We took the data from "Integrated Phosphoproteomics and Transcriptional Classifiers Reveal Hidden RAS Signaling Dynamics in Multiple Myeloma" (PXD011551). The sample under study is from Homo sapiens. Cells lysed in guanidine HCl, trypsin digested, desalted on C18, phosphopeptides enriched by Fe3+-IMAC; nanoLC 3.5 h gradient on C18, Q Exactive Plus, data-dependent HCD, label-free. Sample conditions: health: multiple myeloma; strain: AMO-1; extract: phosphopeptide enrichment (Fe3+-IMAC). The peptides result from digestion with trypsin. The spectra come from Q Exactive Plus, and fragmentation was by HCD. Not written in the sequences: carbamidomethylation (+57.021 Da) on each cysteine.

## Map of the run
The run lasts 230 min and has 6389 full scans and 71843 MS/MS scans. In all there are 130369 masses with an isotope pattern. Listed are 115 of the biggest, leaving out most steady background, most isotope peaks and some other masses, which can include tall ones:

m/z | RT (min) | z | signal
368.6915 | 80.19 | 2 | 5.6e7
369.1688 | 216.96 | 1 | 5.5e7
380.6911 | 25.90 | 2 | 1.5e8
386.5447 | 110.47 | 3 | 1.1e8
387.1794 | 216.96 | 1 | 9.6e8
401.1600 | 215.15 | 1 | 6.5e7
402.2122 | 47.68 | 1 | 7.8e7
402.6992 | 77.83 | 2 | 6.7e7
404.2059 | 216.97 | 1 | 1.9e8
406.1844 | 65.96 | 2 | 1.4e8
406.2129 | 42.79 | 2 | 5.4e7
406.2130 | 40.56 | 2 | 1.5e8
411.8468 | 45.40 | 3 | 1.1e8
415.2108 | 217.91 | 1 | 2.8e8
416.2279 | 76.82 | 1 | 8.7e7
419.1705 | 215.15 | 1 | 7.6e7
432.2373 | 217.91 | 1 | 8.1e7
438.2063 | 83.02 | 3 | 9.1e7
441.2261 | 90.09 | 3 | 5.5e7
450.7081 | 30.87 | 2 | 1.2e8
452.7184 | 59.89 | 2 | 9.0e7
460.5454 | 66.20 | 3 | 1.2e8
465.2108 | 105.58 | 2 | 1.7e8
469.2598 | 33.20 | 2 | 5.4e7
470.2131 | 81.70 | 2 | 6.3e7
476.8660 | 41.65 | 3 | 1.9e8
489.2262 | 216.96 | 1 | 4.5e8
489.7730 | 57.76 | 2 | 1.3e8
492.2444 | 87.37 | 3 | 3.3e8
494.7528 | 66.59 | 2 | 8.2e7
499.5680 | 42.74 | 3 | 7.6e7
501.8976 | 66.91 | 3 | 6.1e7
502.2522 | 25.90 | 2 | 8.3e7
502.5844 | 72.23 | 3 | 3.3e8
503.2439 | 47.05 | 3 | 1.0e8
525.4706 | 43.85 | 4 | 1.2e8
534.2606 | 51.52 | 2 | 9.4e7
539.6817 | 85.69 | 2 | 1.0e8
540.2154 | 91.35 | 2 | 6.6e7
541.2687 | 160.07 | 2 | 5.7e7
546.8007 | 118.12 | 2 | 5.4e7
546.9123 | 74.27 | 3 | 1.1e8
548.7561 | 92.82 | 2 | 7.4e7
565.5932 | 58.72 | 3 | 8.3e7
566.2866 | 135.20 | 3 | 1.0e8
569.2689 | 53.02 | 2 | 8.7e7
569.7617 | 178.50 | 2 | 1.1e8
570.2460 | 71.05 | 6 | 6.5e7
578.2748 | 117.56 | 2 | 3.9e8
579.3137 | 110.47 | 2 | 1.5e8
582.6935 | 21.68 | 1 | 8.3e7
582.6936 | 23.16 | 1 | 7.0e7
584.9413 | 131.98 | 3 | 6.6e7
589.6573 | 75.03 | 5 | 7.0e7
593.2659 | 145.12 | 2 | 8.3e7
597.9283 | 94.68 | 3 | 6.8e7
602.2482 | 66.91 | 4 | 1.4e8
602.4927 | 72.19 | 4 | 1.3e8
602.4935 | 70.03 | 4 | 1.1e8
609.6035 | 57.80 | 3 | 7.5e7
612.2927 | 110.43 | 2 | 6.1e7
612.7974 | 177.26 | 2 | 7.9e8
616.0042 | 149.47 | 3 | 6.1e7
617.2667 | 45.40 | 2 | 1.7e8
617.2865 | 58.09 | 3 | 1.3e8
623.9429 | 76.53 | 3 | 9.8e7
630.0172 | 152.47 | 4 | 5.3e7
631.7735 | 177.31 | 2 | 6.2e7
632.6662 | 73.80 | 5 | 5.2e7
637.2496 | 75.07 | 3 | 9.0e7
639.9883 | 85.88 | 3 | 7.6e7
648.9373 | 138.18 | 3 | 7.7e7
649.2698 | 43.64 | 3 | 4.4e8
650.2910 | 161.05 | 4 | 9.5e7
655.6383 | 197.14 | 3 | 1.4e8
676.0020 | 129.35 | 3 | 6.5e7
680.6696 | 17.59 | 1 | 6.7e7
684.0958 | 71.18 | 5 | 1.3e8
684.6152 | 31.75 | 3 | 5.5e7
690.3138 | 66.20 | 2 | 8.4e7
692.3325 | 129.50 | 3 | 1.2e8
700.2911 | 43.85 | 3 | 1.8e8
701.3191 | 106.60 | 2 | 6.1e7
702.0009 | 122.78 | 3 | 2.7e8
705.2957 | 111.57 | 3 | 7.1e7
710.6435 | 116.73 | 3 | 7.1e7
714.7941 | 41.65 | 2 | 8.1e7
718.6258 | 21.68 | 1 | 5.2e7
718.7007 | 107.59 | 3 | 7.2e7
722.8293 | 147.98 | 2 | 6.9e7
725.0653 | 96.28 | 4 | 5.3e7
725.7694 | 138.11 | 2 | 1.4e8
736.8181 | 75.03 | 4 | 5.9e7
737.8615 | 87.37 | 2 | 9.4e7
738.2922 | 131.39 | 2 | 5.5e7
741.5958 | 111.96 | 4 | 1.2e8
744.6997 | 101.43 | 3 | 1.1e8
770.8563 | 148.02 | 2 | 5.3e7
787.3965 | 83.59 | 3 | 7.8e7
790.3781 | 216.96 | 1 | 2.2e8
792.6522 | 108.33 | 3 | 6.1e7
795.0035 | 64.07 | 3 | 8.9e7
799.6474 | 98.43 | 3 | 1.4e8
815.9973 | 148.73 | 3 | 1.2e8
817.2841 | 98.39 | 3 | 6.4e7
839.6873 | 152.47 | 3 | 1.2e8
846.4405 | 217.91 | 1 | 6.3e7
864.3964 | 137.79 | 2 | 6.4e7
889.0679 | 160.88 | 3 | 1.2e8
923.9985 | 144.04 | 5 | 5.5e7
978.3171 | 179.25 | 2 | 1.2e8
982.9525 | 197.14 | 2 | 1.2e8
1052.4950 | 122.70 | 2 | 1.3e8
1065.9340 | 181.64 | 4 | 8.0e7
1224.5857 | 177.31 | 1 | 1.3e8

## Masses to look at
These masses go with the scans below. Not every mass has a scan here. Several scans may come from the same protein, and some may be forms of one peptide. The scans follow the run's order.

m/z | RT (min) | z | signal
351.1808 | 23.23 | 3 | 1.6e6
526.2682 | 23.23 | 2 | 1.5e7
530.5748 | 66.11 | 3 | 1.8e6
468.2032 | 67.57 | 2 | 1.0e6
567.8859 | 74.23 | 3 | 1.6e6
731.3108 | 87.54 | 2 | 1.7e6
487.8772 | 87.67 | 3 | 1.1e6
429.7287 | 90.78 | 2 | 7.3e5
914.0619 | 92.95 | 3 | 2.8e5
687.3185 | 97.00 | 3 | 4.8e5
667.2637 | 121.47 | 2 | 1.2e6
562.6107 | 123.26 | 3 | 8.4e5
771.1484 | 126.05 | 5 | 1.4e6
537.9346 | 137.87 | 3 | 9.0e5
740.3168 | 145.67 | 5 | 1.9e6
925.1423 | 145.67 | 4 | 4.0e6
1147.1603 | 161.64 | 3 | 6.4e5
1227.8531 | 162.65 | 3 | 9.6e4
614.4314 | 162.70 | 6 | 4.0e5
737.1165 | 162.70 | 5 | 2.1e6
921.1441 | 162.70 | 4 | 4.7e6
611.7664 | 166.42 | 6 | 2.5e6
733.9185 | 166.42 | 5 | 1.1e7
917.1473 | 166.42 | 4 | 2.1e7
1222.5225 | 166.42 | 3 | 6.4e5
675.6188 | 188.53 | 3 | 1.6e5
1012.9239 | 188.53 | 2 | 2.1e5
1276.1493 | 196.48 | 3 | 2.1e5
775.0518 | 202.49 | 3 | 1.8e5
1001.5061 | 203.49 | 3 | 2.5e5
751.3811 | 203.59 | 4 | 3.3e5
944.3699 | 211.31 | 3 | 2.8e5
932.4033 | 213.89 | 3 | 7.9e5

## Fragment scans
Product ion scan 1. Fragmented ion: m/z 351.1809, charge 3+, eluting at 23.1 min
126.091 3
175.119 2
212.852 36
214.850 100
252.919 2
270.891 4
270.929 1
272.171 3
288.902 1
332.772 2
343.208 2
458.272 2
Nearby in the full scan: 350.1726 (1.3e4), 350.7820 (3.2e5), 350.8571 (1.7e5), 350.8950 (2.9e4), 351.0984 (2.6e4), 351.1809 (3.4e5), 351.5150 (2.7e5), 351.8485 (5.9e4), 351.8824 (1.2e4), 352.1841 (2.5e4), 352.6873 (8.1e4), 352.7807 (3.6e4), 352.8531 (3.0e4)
Fragment annotation: {"y1 +R": 175.119, "y2 +P": 272.171, "y3 +A": 343.208}
Likeliest peptide: [Acetyl]-M[Oxidation]EVPPPAPR
Confidence: fairly confident, 90%
Protein: Complex I assembly factor TIMMDC1, mitochondrial (TIMMDC1, Q9NPL8)

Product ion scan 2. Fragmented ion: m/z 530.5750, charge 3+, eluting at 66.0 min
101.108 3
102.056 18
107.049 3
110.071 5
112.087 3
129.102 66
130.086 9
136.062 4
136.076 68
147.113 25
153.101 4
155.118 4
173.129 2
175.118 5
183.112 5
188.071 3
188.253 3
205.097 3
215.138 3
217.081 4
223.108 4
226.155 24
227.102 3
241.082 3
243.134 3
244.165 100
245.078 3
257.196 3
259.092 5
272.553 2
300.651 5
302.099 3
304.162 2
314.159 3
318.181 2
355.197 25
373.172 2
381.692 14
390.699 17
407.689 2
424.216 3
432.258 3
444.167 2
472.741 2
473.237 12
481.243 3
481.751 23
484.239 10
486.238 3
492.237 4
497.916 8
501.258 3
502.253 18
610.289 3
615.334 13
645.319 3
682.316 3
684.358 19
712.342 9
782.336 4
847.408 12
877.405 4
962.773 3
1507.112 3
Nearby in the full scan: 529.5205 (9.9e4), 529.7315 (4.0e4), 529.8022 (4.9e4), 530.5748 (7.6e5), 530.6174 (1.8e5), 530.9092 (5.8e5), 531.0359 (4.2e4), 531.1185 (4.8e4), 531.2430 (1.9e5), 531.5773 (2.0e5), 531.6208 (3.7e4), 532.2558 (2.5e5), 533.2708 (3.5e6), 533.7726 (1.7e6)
Fragment annotation: {"y1 +K": 147.113, "y2 +P": 244.165, "y4 +EE": 502.253, "y5 +L": 615.334, "y6 +S[Phospho]": 782.336, "b2 +KK": 257.196, "b2^2": 129.102, "b4 +DE": 501.258, "b6 +GS": 645.319, "y1-NH3": 130.086, "y2-H2O": 226.155, "y6-H3PO4": 684.358, "y7-H3PO4": 847.408, "y7-H3PO4^2": 424.216, "y12-H3PO4^2": 682.316, "b3-NH3": 355.197, "b4-NH3": 484.239, "b6-H2O^2": 314.159, "b8-H3PO4": 877.405, "a1": 101.108, "prec-H3PO4^3": 497.916, "internal LE-CO": 215.138, "internal DE-CO": 217.081, "internal EP": 227.102, "internal EE-H2O": 241.082, "internal LE": 243.134, "internal DE": 245.078, "internal EE": 259.092, "internal DEG": 302.099, "internal KDE": 373.172, "imm E": 102.056, "imm Y": 136.076}
Likeliest peptide: KKDEGSYS[Phospho]LEEPK
Confidence: confident, 99%
Protein: Syndecan-1 (SDC1, P18827)

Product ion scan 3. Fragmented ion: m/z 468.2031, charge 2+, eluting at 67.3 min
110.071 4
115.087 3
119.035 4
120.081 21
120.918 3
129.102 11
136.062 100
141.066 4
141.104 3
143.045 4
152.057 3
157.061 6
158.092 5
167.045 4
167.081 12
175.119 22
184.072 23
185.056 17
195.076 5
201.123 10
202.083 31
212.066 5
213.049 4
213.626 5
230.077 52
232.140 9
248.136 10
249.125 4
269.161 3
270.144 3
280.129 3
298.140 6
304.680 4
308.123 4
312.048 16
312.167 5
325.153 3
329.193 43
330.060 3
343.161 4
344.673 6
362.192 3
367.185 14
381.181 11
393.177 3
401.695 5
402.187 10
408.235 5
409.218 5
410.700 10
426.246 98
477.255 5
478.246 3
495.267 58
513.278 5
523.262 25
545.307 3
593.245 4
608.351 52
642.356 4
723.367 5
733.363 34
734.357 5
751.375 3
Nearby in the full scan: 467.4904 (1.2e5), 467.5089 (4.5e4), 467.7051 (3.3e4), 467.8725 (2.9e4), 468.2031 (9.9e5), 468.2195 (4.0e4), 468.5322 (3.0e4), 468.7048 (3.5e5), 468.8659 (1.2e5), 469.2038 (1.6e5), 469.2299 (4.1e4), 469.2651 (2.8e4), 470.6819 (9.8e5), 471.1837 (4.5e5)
Fragment annotation: {"y1 +R": 175.119, "y2 +G": 232.140, "y3 +P": 329.193, "y4 +P": 426.246, "y4^2": 213.626, "y5 +S[Phospho]": 593.245, "b2 +ND": 230.077, "b3 +I": 343.161, "y1-NH3": 158.092, "y3-NH3": 312.167, "y4-H2O": 408.235, "y4-NH3": 409.218, "y5-H3PO4": 495.267, "y5-H3PO4^2": 248.136, "y6-H3PO4": 608.351, "y6-H3PO4^2": 304.680, "y7-H3PO4^2": 362.192, "b2-H2O": 212.066, "b2-NH3": 213.049, "b3-H2O": 325.153, "a2": 202.083}
Likeliest peptide: NDIS[Phospho]PPGR
Confidence: confident, 99%
Protein: DNA excision repair protein ERCC-6-like (ERCC6L, Q2NKX8)

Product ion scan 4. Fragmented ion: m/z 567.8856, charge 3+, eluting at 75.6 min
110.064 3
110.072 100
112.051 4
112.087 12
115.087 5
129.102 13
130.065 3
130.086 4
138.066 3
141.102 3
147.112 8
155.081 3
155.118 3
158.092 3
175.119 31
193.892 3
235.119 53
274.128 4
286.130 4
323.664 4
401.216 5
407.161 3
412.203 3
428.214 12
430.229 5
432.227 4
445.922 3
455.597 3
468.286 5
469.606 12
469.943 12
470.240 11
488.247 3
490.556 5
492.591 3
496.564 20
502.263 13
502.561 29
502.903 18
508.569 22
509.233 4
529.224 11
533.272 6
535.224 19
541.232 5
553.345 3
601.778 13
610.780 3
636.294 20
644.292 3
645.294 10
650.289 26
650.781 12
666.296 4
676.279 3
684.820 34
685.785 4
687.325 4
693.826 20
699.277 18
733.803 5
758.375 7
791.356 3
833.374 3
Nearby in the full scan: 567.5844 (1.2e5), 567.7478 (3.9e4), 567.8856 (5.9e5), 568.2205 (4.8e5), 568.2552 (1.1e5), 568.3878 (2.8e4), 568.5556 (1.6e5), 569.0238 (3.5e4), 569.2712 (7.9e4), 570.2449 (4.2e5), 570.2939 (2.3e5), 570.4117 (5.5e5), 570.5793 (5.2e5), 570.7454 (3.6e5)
Fragment annotation: {"y1 +R": 175.119, "y3 +QE": 432.227, "y4 +T": 533.272, "y6 +EE": 791.356, "y9^2 +WRS[Phospho]": 650.781, "b2 +HP": 235.119, "y1-NH3": 158.092, "y5-H2O": 644.292, "y5-NH3": 645.294, "y9-H3PO4^2": 601.778, "y11-H3PO4^2": 733.803, "b5-H3PO4^2": 323.664, "b6-H3PO4^2": 407.161, "prec-H3PO4^3": 535.224, "imm H": 110.072, "imm R-NH3": 112.087}
Likeliest peptide: HPS[Phospho]WRS[Phospho]EETQER
Confidence: confident, 99%
Protein: Eukaryotic translation initiation factor 4B (EIF4B, P23588)

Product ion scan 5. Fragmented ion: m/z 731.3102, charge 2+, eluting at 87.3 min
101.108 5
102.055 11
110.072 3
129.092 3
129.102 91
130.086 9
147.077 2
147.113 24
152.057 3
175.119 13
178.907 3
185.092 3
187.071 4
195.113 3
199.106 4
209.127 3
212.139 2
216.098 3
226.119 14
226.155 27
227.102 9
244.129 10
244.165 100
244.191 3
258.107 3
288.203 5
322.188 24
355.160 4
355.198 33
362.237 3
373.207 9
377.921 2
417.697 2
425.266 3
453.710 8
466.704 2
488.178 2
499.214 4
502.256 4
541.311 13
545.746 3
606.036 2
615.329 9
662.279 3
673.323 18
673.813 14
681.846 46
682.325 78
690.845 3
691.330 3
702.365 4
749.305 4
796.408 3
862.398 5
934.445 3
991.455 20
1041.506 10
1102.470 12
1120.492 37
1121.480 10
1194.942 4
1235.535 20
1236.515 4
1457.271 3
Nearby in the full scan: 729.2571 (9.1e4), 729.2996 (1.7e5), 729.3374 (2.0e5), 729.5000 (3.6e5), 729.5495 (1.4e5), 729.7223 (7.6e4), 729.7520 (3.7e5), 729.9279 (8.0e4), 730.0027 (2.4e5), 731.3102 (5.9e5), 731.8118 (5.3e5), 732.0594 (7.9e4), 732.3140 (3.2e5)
Compared with scan 2, the neutral mass is about 128.10 Da lighter. Recurring here: scan 2's y1, y2, y4 and y5.
Fragment annotation: {"y1 +K": 147.113, "y2 +P": 244.165, "y3 +E": 373.207, "y4 +E": 502.256, "y5 +L": 615.329, "y6 +S": 702.365, "b2 +KD": 244.129, "y1-H2O": 129.102, "y1-NH3": 130.086, "y2-H2O": 226.155, "y3-H2O": 355.198, "y8-H3PO4": 934.445, "y11-H3PO4": 1235.535, "b2-H2O": 226.119, "b2-NH3": 227.102, "b3-H2O": 355.160, "b5-H3PO4": 499.214, "b6-H3PO4": 662.279, "b7-H3PO4": 749.305, "b8-H3PO4": 862.398, "a1": 101.108, "prec-H3PO4^2": 682.325, "internal EG": 187.071, "imm E": 102.055}
Likeliest peptide: KDEGS[Phospho]YSLEEPK
Confidence: confident, 98%
Protein: Syndecan-1 (SDC1, P18827)

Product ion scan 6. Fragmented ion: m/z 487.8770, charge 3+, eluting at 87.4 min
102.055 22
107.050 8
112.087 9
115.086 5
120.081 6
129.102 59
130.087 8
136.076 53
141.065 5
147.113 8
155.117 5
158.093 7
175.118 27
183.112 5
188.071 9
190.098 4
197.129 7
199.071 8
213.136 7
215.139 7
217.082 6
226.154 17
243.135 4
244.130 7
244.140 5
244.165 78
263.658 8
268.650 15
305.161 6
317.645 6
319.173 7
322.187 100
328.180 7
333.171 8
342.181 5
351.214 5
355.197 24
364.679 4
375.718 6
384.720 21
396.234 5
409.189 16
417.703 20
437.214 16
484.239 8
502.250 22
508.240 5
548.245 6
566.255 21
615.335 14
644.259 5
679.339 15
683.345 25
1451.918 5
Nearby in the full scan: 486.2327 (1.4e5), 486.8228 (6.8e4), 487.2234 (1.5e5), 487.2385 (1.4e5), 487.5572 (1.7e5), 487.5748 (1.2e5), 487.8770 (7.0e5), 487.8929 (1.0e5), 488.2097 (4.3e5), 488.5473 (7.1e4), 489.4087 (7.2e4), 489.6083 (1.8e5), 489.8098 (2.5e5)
Fragment annotation: {"y1 +K": 147.113, "y2 +P": 244.165, "y4 +EE": 502.250, "y5 +L": 615.335, "b2 +KD": 244.130, "y1-H2O": 129.102, "y1-NH3": 130.087, "y2-H2O": 226.154, "y3-H2O": 355.197, "y4-H2O": 484.239, "imm E": 102.055, "imm Y": 136.076}
Likeliest peptide: KDEGS[Phospho]YSLEEPK
Confidence: doubtful, 35%
Also possible: KDEGSYS[Phospho]LEEPK (doubtful, 30%); KDEGSY[Phospho]SLEEPK (doubtful, 25%)
The peaks do not settle the modification site.
Protein: Syndecan-1 (SDC1, P18827)

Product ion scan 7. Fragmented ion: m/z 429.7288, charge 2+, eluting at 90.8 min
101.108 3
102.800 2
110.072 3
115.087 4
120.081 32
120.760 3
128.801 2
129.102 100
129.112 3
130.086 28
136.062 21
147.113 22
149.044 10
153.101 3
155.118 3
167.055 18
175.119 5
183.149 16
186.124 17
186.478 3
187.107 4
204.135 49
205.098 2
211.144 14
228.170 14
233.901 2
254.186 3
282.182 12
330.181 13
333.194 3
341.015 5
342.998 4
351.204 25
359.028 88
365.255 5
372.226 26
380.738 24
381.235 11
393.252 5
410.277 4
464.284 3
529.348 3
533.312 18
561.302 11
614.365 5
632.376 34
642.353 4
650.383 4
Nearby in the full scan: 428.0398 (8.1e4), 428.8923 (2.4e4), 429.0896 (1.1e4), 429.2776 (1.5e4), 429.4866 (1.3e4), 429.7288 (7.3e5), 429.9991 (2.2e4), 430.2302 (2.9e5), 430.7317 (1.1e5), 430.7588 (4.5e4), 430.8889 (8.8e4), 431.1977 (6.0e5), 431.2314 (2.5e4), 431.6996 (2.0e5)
Fragment annotation: {"y1 +K": 147.113, "y2 +G": 204.135, "y3 +F": 351.204, "y4 +L": 464.284, "b2 +KV": 228.170, "y1-H2O": 129.102, "y1-NH3": 130.086, "y2-H2O": 186.124, "y2-NH3": 187.107, "y3-H2O": 333.194, "y5-H3PO4": 533.312, "y6-H3PO4": 632.376, "b2-NH3": 211.144, "b4-H3PO4": 410.277, "b6-H3PO4": 614.365, "a1": 101.108, "prec-H3PO4^2": 380.738, "internal FG": 205.098, "imm F": 120.081}
Likeliest peptide: KVS[Phospho]LFGK
Confidence: confident, 99%
Protein: Kinetochore protein NDC80 homolog (NDC80, O14777)

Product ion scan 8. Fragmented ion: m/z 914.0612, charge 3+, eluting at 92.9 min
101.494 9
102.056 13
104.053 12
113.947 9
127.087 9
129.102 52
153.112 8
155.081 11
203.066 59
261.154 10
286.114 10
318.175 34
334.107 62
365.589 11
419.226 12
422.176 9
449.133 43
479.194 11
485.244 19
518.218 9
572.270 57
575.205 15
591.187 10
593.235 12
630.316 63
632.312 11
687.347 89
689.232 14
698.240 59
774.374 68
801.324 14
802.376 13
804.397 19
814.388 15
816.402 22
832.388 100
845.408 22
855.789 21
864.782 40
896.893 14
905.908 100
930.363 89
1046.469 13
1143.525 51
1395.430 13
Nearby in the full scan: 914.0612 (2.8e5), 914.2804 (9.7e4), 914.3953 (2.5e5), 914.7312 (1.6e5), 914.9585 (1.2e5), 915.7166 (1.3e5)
Fragment annotation: {"y3 +GGK": 261.154, "y4 +G": 318.175, "y5 +T": 419.226, "y8 +PGG": 630.316, "y9 +G": 687.347, "y10 +S": 774.374, "y11 +A": 845.408, "y14 +GGS": 1046.469, "y15 +P": 1143.525, "y15^2": 572.270, "y26^2": 905.908, "b7": 801.324, "b8 +E": 930.363, "y1-H2O": 129.102, "y26-H2O^2": 896.893, "b5-H3PO4": 485.244, "b6-H3PO4": 632.312, "b8-H3PO4": 832.388, "internal PG-CO": 127.087, "internal PG": 155.081, "imm E": 102.056}
Likeliest peptide: ARTS[Phospho]SFAEPGGGGGGGGGGPGGSASGPGGTGGGK
Confidence: tentative, 40%
Also possible: ARTSS[Phospho]FAEPGGGGGGGGGGPGGSASGPGGTGGGK (doubtful, 35%); ART[Phospho]SSFAEPGGGGGGGGGGPGGSASGPGGTGGGK (doubtful, 15%)
The peaks do not settle the modification site.
Protein: Glycogen synthase kinase-3 alpha (GSK3A, P49840)

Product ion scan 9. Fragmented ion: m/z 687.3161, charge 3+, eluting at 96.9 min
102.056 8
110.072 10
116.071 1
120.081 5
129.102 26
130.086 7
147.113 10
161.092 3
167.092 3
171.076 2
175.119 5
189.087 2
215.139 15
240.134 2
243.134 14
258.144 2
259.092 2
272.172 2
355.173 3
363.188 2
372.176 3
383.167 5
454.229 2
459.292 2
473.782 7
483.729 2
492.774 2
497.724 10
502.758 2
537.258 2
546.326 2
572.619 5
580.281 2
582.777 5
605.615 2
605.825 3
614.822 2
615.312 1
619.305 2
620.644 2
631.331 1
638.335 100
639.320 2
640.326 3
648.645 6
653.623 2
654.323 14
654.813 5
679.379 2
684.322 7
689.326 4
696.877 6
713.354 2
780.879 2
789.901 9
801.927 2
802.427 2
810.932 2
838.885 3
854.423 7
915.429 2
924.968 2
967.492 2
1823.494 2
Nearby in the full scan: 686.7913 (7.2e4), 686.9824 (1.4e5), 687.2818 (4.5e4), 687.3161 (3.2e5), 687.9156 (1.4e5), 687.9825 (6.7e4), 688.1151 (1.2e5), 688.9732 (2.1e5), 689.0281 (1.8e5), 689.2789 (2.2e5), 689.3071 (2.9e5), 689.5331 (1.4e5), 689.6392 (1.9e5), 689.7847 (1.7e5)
Fragment annotation: {"y1 +K": 147.113, "y3 +SE": 363.188, "y5 +SS": 537.258, "y6 +F": 684.322, "y8 +GI": 854.423, "y15^2": 838.885, "b2 +TS": 189.087, "b4 +GH": 383.167, "y1-H2O": 129.102, "y1-NH3": 130.086, "y2-H2O": 258.144, "y15-H3PO4^2": 789.901, "b2-H2O": 171.076, "b10-H3PO4^2": 497.724, "b12-H3PO4^2": 582.777, "b13-H3PO4^2": 639.320, "a2": 161.092, "a4": 355.173, "prec-H3PO4^3": 654.323, "imm E": 102.056, "imm H": 110.072, "imm F": 120.081}
Likeliest peptide: TSGHGS[Phospho]RNSQLGIFSSSEK isolated at M+1
Confidence: tentative, 50%
Also possible: TSGHGSRNS[Phospho]QLGIFSSSEK isolated at M+1 (tentative, 45%)
The peaks do not settle the modification site.
Protein: Kinetochore protein NDC80 homolog (NDC80, O14777)

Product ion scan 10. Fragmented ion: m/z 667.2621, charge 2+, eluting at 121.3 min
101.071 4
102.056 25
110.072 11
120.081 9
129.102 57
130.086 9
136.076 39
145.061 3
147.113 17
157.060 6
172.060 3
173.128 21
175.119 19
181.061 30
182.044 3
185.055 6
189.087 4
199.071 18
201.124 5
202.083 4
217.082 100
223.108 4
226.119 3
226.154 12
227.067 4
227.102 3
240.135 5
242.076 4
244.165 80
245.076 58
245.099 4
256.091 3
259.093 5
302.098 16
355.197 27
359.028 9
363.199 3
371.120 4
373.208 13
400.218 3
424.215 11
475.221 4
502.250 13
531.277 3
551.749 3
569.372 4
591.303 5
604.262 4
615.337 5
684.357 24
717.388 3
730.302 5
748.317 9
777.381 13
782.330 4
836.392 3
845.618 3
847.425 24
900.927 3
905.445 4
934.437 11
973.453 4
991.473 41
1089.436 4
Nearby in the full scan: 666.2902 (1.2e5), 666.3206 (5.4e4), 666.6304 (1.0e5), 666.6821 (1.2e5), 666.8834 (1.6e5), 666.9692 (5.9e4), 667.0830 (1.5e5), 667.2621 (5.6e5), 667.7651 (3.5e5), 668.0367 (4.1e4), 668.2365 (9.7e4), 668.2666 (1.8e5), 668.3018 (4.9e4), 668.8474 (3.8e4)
Relative to scan 5, the neutral mass is about 128.10 Da lighter. The peaks in common include that scan's y1, y2, y3, y4 and y5.
Fragment annotation: {"y1 +K": 147.113, "y2 +P": 244.165, "y3 +E": 373.208, "y4 +E": 502.250, "y5 +L": 615.337, "y6 +S[Phospho]": 782.330, "b2 +DE": 245.076, "b3 +G": 302.098, "y1-H2O": 129.102, "y1-NH3": 130.086, "y2-H2O": 226.154, "y3-H2O": 355.197, "y6-H3PO4": 684.357, "y7-H3PO4": 847.425, "y7-H3PO4^2": 424.215, "y9-H3PO4": 991.473, "b2-H2O": 227.067, "b4-H2O": 371.120, "a2": 217.082, "internal GS": 145.061, "internal EP": 227.102, "internal EE": 259.093, "imm E": 102.056, "imm Y": 136.076}
Likeliest peptide: DEGSYS[Phospho]LEEPK
Confidence: confident, 99%
Protein: Syndecan-1 (SDC1, P18827)

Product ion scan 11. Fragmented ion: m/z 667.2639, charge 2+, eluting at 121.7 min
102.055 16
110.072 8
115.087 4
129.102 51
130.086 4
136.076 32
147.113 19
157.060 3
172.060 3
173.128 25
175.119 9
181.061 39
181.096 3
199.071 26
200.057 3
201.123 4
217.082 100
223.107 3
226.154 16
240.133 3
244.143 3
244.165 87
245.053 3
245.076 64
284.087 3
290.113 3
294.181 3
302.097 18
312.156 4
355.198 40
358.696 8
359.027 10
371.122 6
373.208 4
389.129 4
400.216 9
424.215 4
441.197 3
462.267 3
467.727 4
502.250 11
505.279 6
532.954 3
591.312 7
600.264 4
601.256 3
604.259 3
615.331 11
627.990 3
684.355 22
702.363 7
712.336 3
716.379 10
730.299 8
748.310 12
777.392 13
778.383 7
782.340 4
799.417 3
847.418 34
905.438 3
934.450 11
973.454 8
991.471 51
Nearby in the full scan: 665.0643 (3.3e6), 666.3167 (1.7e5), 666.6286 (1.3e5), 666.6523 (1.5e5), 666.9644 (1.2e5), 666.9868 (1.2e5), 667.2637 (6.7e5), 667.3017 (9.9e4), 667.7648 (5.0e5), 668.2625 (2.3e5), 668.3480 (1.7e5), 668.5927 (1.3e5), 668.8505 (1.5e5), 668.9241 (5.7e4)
The same precursor as scan 10 and at about the same time. Shared peaks include that scan's b2, b3, y1, y2, y3, y4, y5 and y6.
Fragment annotation: {"y1 +K": 147.113, "y2 +P": 244.165, "y3 +E": 373.208, "y4 +E": 502.250, "y5 +L": 615.331, "y6 +S[Phospho]": 782.340, "b2 +DE": 245.076, "b3 +G": 302.097, "b4 +S": 389.129, "y1-H2O": 129.102, "y1-NH3": 130.086, "y2-H2O": 226.154, "y3-H2O": 355.198, "y6-H3PO4": 684.355, "y7-H3PO4": 847.418, "y7-H3PO4^2": 424.215, "y8-H3PO4": 934.450, "y8-H3PO4^2": 467.727, "y9-H3PO4": 991.471, "b3-H2O": 284.087, "b4-H2O": 371.122, "a2": 217.082, "imm E": 102.055, "imm Y": 136.076}
Likeliest peptide: DEGSYS[Phospho]LEEPK
Confidence: confident, 99%
Protein: Syndecan-1 (SDC1, P18827)

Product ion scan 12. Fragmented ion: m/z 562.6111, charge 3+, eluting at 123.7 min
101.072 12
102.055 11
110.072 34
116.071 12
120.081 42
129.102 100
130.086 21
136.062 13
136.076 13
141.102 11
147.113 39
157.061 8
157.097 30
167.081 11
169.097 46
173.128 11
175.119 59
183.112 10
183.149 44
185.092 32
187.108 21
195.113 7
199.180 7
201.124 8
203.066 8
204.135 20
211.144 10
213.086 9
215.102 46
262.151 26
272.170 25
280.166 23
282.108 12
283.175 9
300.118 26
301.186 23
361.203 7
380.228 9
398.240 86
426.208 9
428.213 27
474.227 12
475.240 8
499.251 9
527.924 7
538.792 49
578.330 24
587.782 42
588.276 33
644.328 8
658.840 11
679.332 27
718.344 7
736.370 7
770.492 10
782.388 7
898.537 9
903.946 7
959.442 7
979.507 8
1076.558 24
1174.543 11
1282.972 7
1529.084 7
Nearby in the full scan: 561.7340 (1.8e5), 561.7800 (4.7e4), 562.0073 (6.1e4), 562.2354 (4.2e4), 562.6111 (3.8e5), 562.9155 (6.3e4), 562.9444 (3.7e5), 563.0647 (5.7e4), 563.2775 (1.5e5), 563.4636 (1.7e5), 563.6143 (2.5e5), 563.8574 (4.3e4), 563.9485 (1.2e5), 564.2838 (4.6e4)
Fragment annotation: {"y1 +K": 147.113, "y2 +G": 204.135, "y3 +P": 301.186, "y4 +P": 398.240, "y11": 1174.543, "y11^2": 587.782, "y12^2 +L": 644.328, "y14^2 +SP": 736.370, "b2 +VD": 215.102, "y1-H2O": 129.102, "y1-NH3": 130.086, "y3-H2O": 283.175, "y4-H2O": 380.228, "y6-H3PO4": 578.330, "y10-H3PO4": 979.507, "y11-H3PO4": 1076.558, "y11-H3PO4^2": 538.792, "a2": 187.108, "internal DSP-H2O": 282.108, "internal DSP": 300.118, "internal PSDK": 428.213, "internal PSDKA": 499.251}
Likeliest peptide: VDSPLPSDKAPT[Phospho]PPGK
Confidence: fairly confident, 95%
Also possible: VDSPLPS[Phospho]DKAPTPPGK (doubtful, 5%)
The peaks do not settle the modification site.
Protein: Transmembrane protein 115 (TMEM115, Q12893)

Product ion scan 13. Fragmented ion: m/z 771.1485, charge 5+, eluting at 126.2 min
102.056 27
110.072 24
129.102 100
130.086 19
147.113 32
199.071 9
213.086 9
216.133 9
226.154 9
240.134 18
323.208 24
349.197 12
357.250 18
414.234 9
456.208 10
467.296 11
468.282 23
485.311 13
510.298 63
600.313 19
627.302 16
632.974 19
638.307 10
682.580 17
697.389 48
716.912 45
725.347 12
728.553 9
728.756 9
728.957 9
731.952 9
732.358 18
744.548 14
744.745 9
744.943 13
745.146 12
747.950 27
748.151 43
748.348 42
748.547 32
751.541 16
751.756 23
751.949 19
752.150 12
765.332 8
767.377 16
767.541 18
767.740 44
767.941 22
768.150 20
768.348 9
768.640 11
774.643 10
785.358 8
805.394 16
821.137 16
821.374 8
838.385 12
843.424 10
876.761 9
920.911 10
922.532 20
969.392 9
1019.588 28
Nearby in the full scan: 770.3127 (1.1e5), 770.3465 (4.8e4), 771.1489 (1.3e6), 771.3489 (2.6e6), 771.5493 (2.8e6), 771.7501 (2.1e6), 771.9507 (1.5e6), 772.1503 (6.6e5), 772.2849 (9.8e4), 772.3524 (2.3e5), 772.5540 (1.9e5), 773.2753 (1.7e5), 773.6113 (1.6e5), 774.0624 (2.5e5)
Fragment annotation: {"y1 +K": 147.113, "y3 +PL": 357.250, "y4 +Q": 485.311, "y6 +PD": 697.389, "y6^2": 349.197, "y8 +PK": 922.532, "y9 +P": 1019.588, "y9^2": 510.298, "y13^2": 716.912, "y16^3 +CHS[Phospho]": 632.974, "y1-H2O": 129.102, "y1-NH3": 130.086, "y4-H2O": 467.296, "y4-NH3": 468.282, "b2-H2O": 199.071, "b4-H2O": 456.208, "a1": 102.056, "prec-H2O^5": 767.541, "prec-NH3^5": 767.740, "internal PD": 213.086, "internal SK": 216.133, "internal KP": 226.154, "internal KPP": 323.208, "internal PTSK": 414.234, "imm H": 110.072, "prec-NH3^5 isotope": 767.941}
Likeliest peptide: ESEKS[Phospho]LENETLNKEEDCHS[Phospho]PTSKPPKPDQPLK
Confidence: doubtful, 30%
Also possible: ES[Phospho]EKSLENETLNKEEDCHS[Phospho]PTSKPPKPDQPLK (doubtful, 25%); ESEKS[Phospho]LENET[Phospho]LNKEEDCHSPTSKPPKPDQPLK (doubtful, 10%); ES[Phospho]EKSLENET[Phospho]LNKEEDCHSPTSKPPKPDQPLK (doubtful, 10%)
The peaks do not settle the modification site.
Protein: Eukaryotic translation initiation factor 4B (EIF4B, P23588), if the peptide is right

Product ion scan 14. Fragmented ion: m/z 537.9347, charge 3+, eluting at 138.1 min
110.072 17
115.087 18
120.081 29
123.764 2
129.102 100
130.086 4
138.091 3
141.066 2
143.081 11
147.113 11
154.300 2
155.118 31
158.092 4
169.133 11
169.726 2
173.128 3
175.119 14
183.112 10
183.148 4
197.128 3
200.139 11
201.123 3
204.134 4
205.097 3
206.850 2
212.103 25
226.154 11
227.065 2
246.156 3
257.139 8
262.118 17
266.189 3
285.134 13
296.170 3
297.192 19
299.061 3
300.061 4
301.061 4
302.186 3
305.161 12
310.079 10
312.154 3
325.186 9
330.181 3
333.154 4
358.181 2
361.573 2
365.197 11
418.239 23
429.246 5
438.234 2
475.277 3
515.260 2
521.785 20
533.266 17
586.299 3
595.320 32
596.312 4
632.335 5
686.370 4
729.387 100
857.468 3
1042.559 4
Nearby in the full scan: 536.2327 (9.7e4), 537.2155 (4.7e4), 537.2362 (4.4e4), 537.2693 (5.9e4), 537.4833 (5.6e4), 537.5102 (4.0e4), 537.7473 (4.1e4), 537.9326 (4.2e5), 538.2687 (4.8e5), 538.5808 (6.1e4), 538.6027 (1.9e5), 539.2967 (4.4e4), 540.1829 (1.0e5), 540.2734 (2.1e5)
Fragment annotation: {"y1 +R": 175.119, "y2 +A": 246.156, "y4 +TA": 418.239, "y5 +D": 533.266, "y6 +V": 632.335, "y7 +P": 729.387, "y7^2": 365.197, "y8^2 +K": 429.246, "y11 +GGA": 1042.559, "y11^2": 521.785, "y12^2 +F": 595.320, "b2 +AA": 143.081, "b3 +S[Phospho]": 310.079, "y1-NH3": 158.092, "y5-H2O": 515.260, "y14-H3PO4^2": 686.370, "b3-H3PO4": 212.103, "b4-H3PO4": 325.186, "b7-H3PO4": 586.299, "a2": 115.087, "internal PV-CO": 169.133, "internal PV": 197.128, "internal AK": 200.139, "internal FG": 205.097, "internal KP": 226.154, "internal FGG": 262.118, "internal AKP": 297.192, "internal PVD": 312.154, "internal FGGA": 333.154, "imm F": 120.081}
Likeliest peptide: AAS[Phospho]IFGGAKPVDTAAR
Confidence: confident, 99%
Protein: Eukaryotic translation initiation factor 4B (EIF4B, P23588)

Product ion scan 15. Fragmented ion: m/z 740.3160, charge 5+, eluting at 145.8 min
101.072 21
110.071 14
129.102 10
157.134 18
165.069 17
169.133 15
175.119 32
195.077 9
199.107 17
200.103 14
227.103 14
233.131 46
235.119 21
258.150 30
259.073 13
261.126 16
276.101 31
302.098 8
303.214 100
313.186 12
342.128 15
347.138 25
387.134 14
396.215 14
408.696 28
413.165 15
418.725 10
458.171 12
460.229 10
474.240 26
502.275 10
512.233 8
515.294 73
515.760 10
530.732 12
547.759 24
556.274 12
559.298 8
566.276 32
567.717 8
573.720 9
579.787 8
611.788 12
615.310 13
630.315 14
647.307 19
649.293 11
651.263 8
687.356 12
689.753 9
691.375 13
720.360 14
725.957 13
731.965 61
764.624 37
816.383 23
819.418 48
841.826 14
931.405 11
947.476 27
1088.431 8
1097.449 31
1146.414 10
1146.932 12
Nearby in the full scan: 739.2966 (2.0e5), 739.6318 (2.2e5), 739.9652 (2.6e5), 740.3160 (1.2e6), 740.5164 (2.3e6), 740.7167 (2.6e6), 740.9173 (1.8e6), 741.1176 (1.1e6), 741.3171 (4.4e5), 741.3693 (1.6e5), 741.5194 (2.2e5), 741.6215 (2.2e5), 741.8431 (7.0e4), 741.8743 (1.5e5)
Fragment annotation: {"y1 +R": 175.119, "y2 +K": 303.214, "y4 +PD": 515.294, "y4^2": 258.150, "y5 +D": 630.315, "y7 +GE": 816.383, "y7^2": 408.696, "y8 +D": 931.405, "y9^2 +E": 530.732, "y20^3": 764.624, "b2 +M[Oxidation]L": 261.126, "b5 +PHA": 566.276, "b8 +PGV": 819.418, "b9 +Q": 947.476, "b9^2": 474.240, "b10^2 +M[Oxidation]": 547.759, "b11^2 +Q": 611.788, "b12^2 +A": 647.307, "y12-H3PO4^2": 651.263, "y15-H3PO4^2": 841.826, "y20-H3PO4^2": 1097.449, "b5-CH4SO": 502.275, "a2": 233.131, "internal PE-CO": 199.107, "internal QA": 200.103, "internal PE": 227.103, "internal PH": 235.119, "internal QM[Oxidation]": 276.101, "internal GDE": 302.098, "internal QAI": 313.186, "internal PED": 342.128, "internal M[Oxidation]QA": 347.138, "internal PEDA": 413.165, "internal PHAPG": 460.229, "internal PEDAV": 512.233, "internal PHAPGV": 559.298, "internal PEDAVH": 649.293, "imm Q": 101.072, "imm H": 110.071}
Likeliest peptide: M[Oxidation]LPHAPGVQM[Oxidation]QAIPEDAVHEDS[Phospho]GDEDGEDPDKR
Confidence: confident, 99%
Protein: Histone deacetylase 2 (HDAC2, Q92769)

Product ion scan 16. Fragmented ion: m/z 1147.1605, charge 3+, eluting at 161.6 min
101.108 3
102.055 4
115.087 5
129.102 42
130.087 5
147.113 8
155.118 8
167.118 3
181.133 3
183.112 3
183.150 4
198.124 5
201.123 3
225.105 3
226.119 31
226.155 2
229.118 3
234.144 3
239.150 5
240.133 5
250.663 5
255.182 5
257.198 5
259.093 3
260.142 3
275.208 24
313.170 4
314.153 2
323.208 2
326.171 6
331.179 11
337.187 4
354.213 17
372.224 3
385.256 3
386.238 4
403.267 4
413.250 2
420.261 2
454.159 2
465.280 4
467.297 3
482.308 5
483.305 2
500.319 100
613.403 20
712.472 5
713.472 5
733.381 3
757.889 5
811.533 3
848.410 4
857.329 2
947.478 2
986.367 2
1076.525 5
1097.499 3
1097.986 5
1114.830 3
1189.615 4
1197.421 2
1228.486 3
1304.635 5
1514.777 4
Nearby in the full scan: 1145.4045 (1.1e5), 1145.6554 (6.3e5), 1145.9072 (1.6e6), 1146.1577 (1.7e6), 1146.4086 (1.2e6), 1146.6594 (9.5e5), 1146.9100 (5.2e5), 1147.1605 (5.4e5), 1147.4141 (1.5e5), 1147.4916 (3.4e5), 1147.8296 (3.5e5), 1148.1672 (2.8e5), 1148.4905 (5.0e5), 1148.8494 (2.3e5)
Fragment annotation: {"y1 +K": 147.113, "y2 +S": 234.144, "y6": 733.381, "y7 +D": 848.410, "y8 +V": 947.478, "y9 +E": 1076.525, "y10 +I": 1189.615, "y11 +D": 1304.635, "y13 +PI": 1514.777, "y13^2": 757.889, "b9": 1197.421, "y1-H2O": 129.102, "y1-NH3": 130.087, "b7-H3PO4": 857.329, "b8-H3PO4": 986.367, "b10-H3PO4": 1228.486, "a1": 102.055, "imm K": 101.108}
Likeliest peptide: EREES[Phospho]EDELEEANGNNPIDIEVDQNKESK
Confidence: fairly confident, 90%
Protein: REST corepressor 1 (RCOR1, Q9UKL0)

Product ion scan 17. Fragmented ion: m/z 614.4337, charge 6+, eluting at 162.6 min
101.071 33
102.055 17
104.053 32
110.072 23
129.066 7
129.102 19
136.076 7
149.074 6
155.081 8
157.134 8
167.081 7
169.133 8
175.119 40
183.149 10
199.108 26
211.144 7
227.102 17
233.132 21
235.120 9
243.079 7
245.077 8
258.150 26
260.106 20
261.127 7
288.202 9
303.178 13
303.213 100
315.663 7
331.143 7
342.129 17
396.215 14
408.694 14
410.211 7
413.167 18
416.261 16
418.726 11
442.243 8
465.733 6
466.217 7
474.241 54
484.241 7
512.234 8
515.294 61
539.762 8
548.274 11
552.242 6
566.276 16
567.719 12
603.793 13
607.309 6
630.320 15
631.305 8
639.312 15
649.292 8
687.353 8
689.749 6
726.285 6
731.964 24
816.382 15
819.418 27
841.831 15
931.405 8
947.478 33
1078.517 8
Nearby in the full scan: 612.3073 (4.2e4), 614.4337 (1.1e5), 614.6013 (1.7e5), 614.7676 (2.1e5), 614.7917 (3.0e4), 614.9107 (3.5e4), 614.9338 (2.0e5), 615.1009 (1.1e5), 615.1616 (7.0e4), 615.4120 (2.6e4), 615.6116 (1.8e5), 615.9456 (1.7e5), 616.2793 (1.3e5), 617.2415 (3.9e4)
Compared with scan 15, this peptide measures about 15.99 Da lighter. Recurring here: scan 15's y1, y2, y4, y4^2, y5, y7, y7^2 and y8. Moved by the same mass, divided by the ion's charge: scan 15's b10^2 to 539.762, b11^2 to 603.793, b12^2 to 639.312.
Fragment annotation: {"y1 +R": 175.119, "y2 +K": 303.213, "y4 +PD": 515.294, "y4^2": 258.150, "y5 +D": 630.320, "y5^2": 315.663, "y7 +GE": 816.382, "y7^2": 408.694, "y8 +D": 931.405, "b2 +M[Oxidation]L": 261.127, "b5 +PHA": 566.276, "b8 +PGV": 819.418, "b8^2": 410.211, "b9 +Q": 947.478, "b9^2": 474.241, "b10 +M": 1078.517, "b10^2": 539.762, "b11^2 +Q": 603.793, "b12^2 +A": 639.312, "y15-H3PO4^2": 841.831, "b9-NH3^2": 465.733, "a2": 233.132, "internal PG": 155.081, "internal LP-CO": 183.149, "internal PE-CO": 199.108, "internal LP": 211.144, "internal PE": 227.102, "internal PH": 235.120, "internal ED": 245.077, "internal QM": 260.106, "internal MQA": 331.143, "internal PED": 342.129, "internal PEDA": 413.167, "internal PEDAV": 512.234, "internal PEDAVH": 649.292, "imm Q": 101.071, "imm E": 102.055, "imm M": 104.053, "imm H": 110.072}
Likeliest peptide: M[Oxidation]LPHAPGVQMQAIPEDAVHEDS[Phospho]GDEDGEDPDKR
Confidence: fairly confident, 90%
Protein: Histone deacetylase 2 (HDAC2, Q92769)

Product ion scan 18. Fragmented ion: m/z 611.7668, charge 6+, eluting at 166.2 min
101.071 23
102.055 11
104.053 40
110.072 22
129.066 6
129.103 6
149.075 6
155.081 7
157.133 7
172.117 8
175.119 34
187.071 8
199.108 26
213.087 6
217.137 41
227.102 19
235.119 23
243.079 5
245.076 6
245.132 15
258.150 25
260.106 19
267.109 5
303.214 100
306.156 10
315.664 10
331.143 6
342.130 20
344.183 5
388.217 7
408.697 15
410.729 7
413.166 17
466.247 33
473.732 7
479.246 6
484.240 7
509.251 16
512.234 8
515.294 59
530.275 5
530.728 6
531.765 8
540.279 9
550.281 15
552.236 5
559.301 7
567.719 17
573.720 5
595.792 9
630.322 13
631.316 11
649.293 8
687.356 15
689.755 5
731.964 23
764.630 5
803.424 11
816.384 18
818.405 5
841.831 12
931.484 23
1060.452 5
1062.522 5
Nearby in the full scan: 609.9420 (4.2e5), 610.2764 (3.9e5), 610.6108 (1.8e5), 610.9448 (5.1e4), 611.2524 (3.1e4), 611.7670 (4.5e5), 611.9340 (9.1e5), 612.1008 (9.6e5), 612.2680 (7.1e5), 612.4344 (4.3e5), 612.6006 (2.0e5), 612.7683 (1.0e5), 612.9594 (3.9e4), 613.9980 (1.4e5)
Against scan 17, the neutral mass is about 16.00 Da lighter. Shared peaks include that scan's y1, y2, y4, y4^2, y5, y5^2, y7 and y7^2. Moved by the same mass, divided by the ion's charge: scan 17's b2 to 245.132, b5 to 550.281, b8 to 803.424, b9 to 931.484, b9^2 to 466.247.
Fragment annotation: {"y1 +R": 175.119, "y2 +K": 303.214, "y4 +PD": 515.294, "y4^2": 258.150, "y5 +D": 630.322, "y5^2": 315.664, "y7 +GE": 816.384, "y7^2": 408.697, "y9 +ED": 1060.452, "y9^2": 530.728, "y20^3": 764.630, "b2 +ML": 245.132, "b4 +PH": 479.246, "b5 +A": 550.281, "b8 +PGV": 803.424, "b9 +Q": 931.484, "b9^2": 466.247, "b10 +M": 1062.522, "b10^2": 531.765, "b11^2 +Q": 595.792, "b12^2 +A": 631.316, "y15-H3PO4^2": 841.831, "a2": 217.137, "internal PG": 155.081, "internal DA": 187.071, "internal PE-CO": 199.108, "internal DP": 213.087, "internal PE": 227.102, "internal PH": 235.119, "internal ED": 245.076, "internal QM": 260.106, "internal HE": 267.109, "internal PHA": 306.156, "internal MQA": 331.143, "internal PED": 342.130, "internal PEDA": 413.166, "internal PEDAV": 512.234, "internal PHAPGV": 559.301, "internal PEDAVH": 649.293, "imm Q": 101.071, "imm E": 102.055, "imm M": 104.053, "imm H": 110.072}
Likeliest peptide: MLPHAPGVQMQAIPEDAVHEDS[Phospho]GDEDGEDPDKR
Confidence: confident, 99%
Protein: Histone deacetylase 2 (HDAC2, Q92769)

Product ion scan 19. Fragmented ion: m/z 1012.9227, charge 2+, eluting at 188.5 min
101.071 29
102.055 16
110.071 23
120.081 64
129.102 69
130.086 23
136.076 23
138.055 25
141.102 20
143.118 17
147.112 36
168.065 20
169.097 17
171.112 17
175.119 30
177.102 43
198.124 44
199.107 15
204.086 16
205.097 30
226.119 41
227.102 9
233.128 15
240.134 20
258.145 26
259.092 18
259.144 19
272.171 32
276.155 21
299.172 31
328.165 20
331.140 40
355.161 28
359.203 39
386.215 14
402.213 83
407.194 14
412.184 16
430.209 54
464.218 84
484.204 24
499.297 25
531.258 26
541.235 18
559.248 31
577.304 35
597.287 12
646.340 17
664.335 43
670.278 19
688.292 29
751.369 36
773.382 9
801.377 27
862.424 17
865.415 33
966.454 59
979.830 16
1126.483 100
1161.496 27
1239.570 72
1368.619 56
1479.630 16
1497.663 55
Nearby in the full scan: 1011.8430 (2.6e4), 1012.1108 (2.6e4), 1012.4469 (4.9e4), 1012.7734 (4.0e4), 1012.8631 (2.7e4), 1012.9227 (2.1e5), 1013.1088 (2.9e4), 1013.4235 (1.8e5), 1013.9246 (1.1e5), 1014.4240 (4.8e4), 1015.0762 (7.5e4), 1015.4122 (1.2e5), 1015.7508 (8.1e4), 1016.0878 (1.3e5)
Fragment annotation: {"y1 +K": 147.112, "y2 +E": 276.155, "y3 +M": 407.194, "y4 +G": 464.218, "y5 +L": 577.304, "y6 +S": 664.335, "y7 +S": 751.369, "y8 +N": 865.415, "y9 +T": 966.454, "y10 +C": 1126.483, "y11 +L": 1239.570, "y12 +E": 1368.619, "y13 +E": 1497.663, "b2 +GF": 205.097, "y1-H2O": 129.102, "y1-NH3": 130.086, "y2-H2O": 258.145, "y13-H2O": 1479.630, "b4-H3PO4": 331.140, "b5-H3PO4": 430.209, "b6-H3PO4": 559.248, "b7-H3PO4": 688.292, "b8-H3PO4": 801.377, "a2": 177.102, "internal LG-CO": 143.118, "internal LG": 171.112, "internal EE": 259.092, "imm E": 102.055, "imm F": 120.081}
Likeliest peptide: GFGS[Phospho]VEELCTNSSLGMEK
Confidence: confident, 99%
Protein: DNA excision repair protein ERCC-6-like (ERCC6L, Q2NKX8)

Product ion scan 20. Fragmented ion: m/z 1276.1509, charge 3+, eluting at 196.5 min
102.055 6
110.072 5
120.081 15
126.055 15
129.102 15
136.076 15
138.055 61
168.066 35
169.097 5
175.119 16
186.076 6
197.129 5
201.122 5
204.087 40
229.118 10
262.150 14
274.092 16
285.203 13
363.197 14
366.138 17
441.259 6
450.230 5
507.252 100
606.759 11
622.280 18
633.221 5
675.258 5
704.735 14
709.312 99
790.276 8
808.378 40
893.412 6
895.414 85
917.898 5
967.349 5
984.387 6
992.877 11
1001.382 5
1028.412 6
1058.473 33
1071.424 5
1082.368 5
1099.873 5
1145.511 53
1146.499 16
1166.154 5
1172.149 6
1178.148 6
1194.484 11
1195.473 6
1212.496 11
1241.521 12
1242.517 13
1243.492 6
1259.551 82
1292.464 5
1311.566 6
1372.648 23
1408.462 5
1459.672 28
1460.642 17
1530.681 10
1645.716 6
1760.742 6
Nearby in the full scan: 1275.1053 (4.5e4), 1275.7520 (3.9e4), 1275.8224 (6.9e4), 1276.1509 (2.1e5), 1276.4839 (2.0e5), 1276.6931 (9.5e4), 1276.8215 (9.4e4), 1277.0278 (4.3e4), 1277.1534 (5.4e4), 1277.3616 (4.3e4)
Fragment annotation: none made
Likeliest peptide: no confident match

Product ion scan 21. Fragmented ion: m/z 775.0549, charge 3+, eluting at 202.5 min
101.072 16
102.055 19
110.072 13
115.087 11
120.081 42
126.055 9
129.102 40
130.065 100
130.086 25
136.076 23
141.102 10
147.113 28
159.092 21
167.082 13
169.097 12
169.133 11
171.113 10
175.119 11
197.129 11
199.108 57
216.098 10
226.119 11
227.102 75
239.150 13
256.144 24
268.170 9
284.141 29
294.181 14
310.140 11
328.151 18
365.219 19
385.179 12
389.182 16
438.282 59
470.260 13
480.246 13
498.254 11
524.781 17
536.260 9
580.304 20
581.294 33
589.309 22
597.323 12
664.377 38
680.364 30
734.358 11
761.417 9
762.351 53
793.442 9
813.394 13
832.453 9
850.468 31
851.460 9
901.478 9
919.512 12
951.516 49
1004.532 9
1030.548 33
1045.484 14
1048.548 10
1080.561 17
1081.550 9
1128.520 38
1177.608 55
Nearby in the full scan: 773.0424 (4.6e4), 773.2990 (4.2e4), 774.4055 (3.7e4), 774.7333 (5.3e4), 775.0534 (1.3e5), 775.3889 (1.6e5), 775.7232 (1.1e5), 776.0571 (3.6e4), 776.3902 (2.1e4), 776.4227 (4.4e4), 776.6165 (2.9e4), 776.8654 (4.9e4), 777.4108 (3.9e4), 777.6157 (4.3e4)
Fragment annotation: {"y1 +K": 147.113, "y2 +F": 294.181, "y3 +A": 365.219, "y4 +D": 480.246, "y5 +T": 581.294, "y6 +V": 680.364, "y7 +L": 793.442, "y8 +G": 850.468, "y9 +T": 951.516, "y10 +E": 1080.561, "y11 +P": 1177.608, "y11^2": 589.309, "b4": 536.260, "b6 +PE": 762.351, "b8 +PW": 1045.484, "y1-H2O": 129.102, "y1-NH3": 130.086, "y8-H2O": 832.453, "y11-H2O^2": 580.304, "b2-NH3": 239.150, "b2-NH3^2": 120.081, "b4-H3PO4": 438.282, "b5-H3PO4^2": 268.170, "b6-H3PO4": 664.377, "b9-H3PO4": 1048.548, "b9-H2O": 1128.520, "b9-H3PO4^2": 524.781, "b14-H2O^2": 813.394, "a6": 734.358, "internal GL": 171.113, "internal TP": 199.108, "internal PE": 227.102, "internal PW-CO": 256.144, "internal PW": 284.141, "internal TPE-H2O": 310.140, "internal TPE": 328.151, "internal PETGL": 498.254, "internal PETGLV": 597.323, "imm E": 102.055, "imm W": 159.092}
Likeliest peptide: VRLS[Phospho]PEPWTPETGLVTDAFK
Confidence: confident, 99%
Protein: Long-chain-fatty-acid--CoA ligase 4 (ACSL4, O60488)

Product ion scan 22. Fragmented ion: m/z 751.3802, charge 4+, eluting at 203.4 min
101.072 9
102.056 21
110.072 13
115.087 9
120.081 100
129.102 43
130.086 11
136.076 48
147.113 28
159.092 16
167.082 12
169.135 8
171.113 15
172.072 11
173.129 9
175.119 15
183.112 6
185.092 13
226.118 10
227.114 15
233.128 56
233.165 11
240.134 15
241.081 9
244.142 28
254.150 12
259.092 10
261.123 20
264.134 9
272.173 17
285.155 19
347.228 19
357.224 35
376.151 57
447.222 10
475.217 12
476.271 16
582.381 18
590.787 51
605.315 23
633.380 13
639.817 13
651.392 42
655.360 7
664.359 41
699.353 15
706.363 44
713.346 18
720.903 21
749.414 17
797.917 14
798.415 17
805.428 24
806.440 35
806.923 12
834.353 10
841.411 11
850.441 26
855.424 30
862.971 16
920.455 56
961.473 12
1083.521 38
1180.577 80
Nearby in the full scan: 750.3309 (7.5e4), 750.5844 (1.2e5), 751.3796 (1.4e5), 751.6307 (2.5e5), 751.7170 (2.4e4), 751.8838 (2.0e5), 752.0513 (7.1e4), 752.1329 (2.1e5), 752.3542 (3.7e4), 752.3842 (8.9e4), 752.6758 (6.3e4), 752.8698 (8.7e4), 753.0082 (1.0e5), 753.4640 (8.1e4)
Fragment annotation: {"y1 +K": 147.113, "y3 +SI": 347.228, "y4 +E": 476.271, "y5 +E": 605.315, "y6 +T": 706.363, "y7 +V": 805.428, "y8 +D": 920.455, "y9 +Y": 1083.521, "y10 +P": 1180.577, "y10^2": 590.787, "b2 +SR": 244.142, "b3 +L": 357.224, "b5 +PK": 582.381, "b11^2": 639.817, "b12^2 +F": 713.346, "b14^2 +LG": 798.415, "b15^2 +N": 855.424, "y1-H2O": 129.102, "y1-NH3": 130.086, "b2-NH3": 227.114, "b6-H3PO4": 651.392, "b12-H3PO4^2": 664.359, "b13-H3PO4^2": 720.903, "b14-H3PO4^2": 749.414, "b15-H3PO4^2": 806.440, "b16-H3PO4^2": 862.971, "internal LG": 171.113, "internal GN": 172.072, "internal PY-CO": 233.128, "internal EE-H2O": 241.081, "internal EE": 259.092, "internal PY": 261.123, "internal LGN": 285.155, "internal PYD": 376.151, "internal PYDV": 475.217, "imm E": 102.056, "imm F": 120.081, "imm Y": 136.076}
Likeliest peptide: SRLPKS[Phospho]PPYTAFLGNLPYDVTEESIK
Confidence: fairly confident, 95%
Protein: Eukaryotic translation initiation factor 4B (EIF4B, P23588)

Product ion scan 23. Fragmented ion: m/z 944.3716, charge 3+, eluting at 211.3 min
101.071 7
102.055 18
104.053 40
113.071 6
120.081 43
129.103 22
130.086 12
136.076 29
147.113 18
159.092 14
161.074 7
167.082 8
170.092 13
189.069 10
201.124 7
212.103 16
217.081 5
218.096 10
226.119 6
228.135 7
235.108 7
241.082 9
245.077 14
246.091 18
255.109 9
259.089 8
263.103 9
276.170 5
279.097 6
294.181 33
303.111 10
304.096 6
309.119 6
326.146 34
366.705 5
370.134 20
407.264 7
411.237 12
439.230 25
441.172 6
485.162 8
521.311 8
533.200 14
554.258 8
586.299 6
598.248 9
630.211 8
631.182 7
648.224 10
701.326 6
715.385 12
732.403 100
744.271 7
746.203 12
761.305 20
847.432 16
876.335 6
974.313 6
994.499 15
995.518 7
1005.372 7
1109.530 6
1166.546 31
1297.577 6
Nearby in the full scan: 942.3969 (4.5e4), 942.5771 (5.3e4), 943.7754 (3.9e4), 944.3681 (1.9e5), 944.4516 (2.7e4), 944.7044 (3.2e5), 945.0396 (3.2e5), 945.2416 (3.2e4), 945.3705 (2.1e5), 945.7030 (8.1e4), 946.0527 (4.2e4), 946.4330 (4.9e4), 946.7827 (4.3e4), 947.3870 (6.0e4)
Fragment annotation: {"y1 +K": 147.113, "y2 +F": 294.181, "y3 +I": 407.264, "y4 +N": 521.311, "y6 +PN": 732.403, "y6^2": 366.705, "y7 +D": 847.432, "y8 +F": 994.499, "y9 +D": 1109.530, "y10 +G": 1166.546, "y11 +M": 1297.577, "b2 +YD": 279.097, "b5 +S[Phospho]GQ": 631.182, "b6 +D": 746.203, "b8 +LD": 974.313, "y1-H2O": 129.103, "y1-NH3": 130.086, "y2-H2O": 276.170, "b5-H3PO4": 533.200, "b6-H3PO4": 648.224, "b7-H3PO4": 761.305, "b8-H3PO4": 876.335, "b9-H3PO4": 1005.372, "internal GM-CO": 161.074, "internal GM": 189.069, "internal PN": 212.103, "internal DE-CO": 217.081, "internal MN-CO": 218.096, "internal NI": 228.135, "internal DF-CO": 235.108, "internal DE": 245.077, "internal MN": 246.091, "internal DF": 263.103, "internal GMN": 303.111, "internal MGD": 304.096, "internal PNN": 326.146, "internal PNNI": 439.230, "internal DPNN": 441.172, "internal PNNIF": 586.299, "imm Q": 101.071, "imm E": 102.055, "imm M": 104.053, "imm F": 120.081, "imm Y": 136.076}
Likeliest peptide: YDS[Phospho]GQDLDEEGMNMGDFDPNNIFK
Confidence: confident, 99%
Protein: DnaJ homolog subfamily C member 7 (DNAJC7, Q99615)

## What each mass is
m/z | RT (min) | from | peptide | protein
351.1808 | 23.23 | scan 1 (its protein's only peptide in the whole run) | [Acetyl]-M[Oxidation]EVPPPAPR | TIMMDC1 (rests on one peptide)
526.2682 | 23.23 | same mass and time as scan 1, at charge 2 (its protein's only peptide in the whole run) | [Acetyl]-M[Oxidation]EVPPPAPR | TIMMDC1 (rests on one peptide)
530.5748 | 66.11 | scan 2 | KKDEGSYS[Phospho]LEEPK | SDC1
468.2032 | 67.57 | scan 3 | NDIS[Phospho]PPGR | ERCC6L
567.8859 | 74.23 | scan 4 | HPS[Phospho]WRS[Phospho]EETQER | EIF4B
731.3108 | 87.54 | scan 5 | KDEGS[Phospho]YSLEEPK | SDC1
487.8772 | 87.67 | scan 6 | KDEGS[Phospho]YSLEEPK (site uncertain) | SDC1
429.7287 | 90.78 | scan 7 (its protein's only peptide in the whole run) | KVS[Phospho]LFGK | NDC80 (rests on one peptide)
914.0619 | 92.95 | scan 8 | ARTS[Phospho]SFAEPGGGGGGGGGGPGGSASGPGGTGGGK (site uncertain) | GSK3A
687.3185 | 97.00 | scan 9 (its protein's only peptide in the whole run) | TSGHGS[Phospho]RNSQLGIFSSSEK isolated at M+1 (site uncertain) | NDC80 (rests on one peptide)
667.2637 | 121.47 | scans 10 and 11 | DEGSYS[Phospho]LEEPK | SDC1
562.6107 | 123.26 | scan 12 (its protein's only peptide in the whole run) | VDSPLPSDKAPT[Phospho]PPGK (site uncertain) | TMEM115 (rests on one peptide)
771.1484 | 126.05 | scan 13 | ESEKS[Phospho]LENETLNKEEDCHS[Phospho]PTSKPPKPDQPLK (only a guess) | EIF4B, if the peptide is right
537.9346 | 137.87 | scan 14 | AAS[Phospho]IFGGAKPVDTAAR | EIF4B
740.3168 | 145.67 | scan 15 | M[Oxidation]LPHAPGVQM[Oxidation]QAIPEDAVHEDS[Phospho]GDEDGEDPDKR | HDAC2
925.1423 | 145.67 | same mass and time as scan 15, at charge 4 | M[Oxidation]LPHAPGVQM[Oxidation]QAIPEDAVHEDS[Phospho]GDEDGEDPDKR | HDAC2
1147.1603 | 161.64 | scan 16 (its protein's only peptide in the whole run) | EREES[Phospho]EDELEEANGNNPIDIEVDQNKESK | RCOR1 (rests on one peptide)
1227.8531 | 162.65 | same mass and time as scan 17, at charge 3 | M[Oxidation]LPHAPGVQMQAIPEDAVHEDS[Phospho]GDEDGEDPDKR | HDAC2
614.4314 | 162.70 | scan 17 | M[Oxidation]LPHAPGVQMQAIPEDAVHEDS[Phospho]GDEDGEDPDKR | HDAC2
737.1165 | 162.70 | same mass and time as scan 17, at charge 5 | M[Oxidation]LPHAPGVQMQAIPEDAVHEDS[Phospho]GDEDGEDPDKR | HDAC2
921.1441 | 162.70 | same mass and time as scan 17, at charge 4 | M[Oxidation]LPHAPGVQMQAIPEDAVHEDS[Phospho]GDEDGEDPDKR | HDAC2
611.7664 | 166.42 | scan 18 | MLPHAPGVQMQAIPEDAVHEDS[Phospho]GDEDGEDPDKR | HDAC2
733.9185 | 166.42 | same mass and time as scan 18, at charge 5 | MLPHAPGVQMQAIPEDAVHEDS[Phospho]GDEDGEDPDKR | HDAC2
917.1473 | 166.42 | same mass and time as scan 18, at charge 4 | MLPHAPGVQMQAIPEDAVHEDS[Phospho]GDEDGEDPDKR | HDAC2
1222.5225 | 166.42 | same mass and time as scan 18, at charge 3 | MLPHAPGVQMQAIPEDAVHEDS[Phospho]GDEDGEDPDKR | HDAC2
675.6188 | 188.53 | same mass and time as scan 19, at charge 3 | GFGS[Phospho]VEELCTNSSLGMEK | ERCC6L
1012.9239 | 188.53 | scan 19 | GFGS[Phospho]VEELCTNSSLGMEK | ERCC6L
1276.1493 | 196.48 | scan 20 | unknown | -
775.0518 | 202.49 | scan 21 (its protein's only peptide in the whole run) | VRLS[Phospho]PEPWTPETGLVTDAFK | ACSL4 (rests on one peptide)
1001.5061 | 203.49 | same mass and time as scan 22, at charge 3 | SRLPKS[Phospho]PPYTAFLGNLPYDVTEESIK | EIF4B
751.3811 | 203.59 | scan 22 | SRLPKS[Phospho]PPYTAFLGNLPYDVTEESIK | EIF4B
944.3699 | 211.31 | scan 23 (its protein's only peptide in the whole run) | YDS[Phospho]GQDLDEEGMNMGDFDPNNIFK | DNAJC7 (rests on one peptide)
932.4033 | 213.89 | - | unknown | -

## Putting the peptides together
- Scans 2, 5, 6, 10 and 11: 3 peptides of Syndecan-1 (SDC1, P18827). These scans cover residues 280-292 of its 310 residues.
- Scans 3 and 19: 2 peptides of DNA excision repair protein ERCC-6-like (ERCC6L, Q2NKX8). These scans cover residues 817-834 and 1066-1073 of its 1250 residues.
- Scans 4, 14 and 22: 3 peptides of Eukaryotic translation initiation factor 4B (EIF4B, P23588). These scans cover residues 88-113, 357-372 and 404-415 of its 611 residues. Scan 13 may belong here too.
- Scans 7 and 9: 2 peptides of Kinetochore protein NDC80 homolog (NDC80, O14777). These scans cover residues 53-59 and 61-79 of its 642 residues.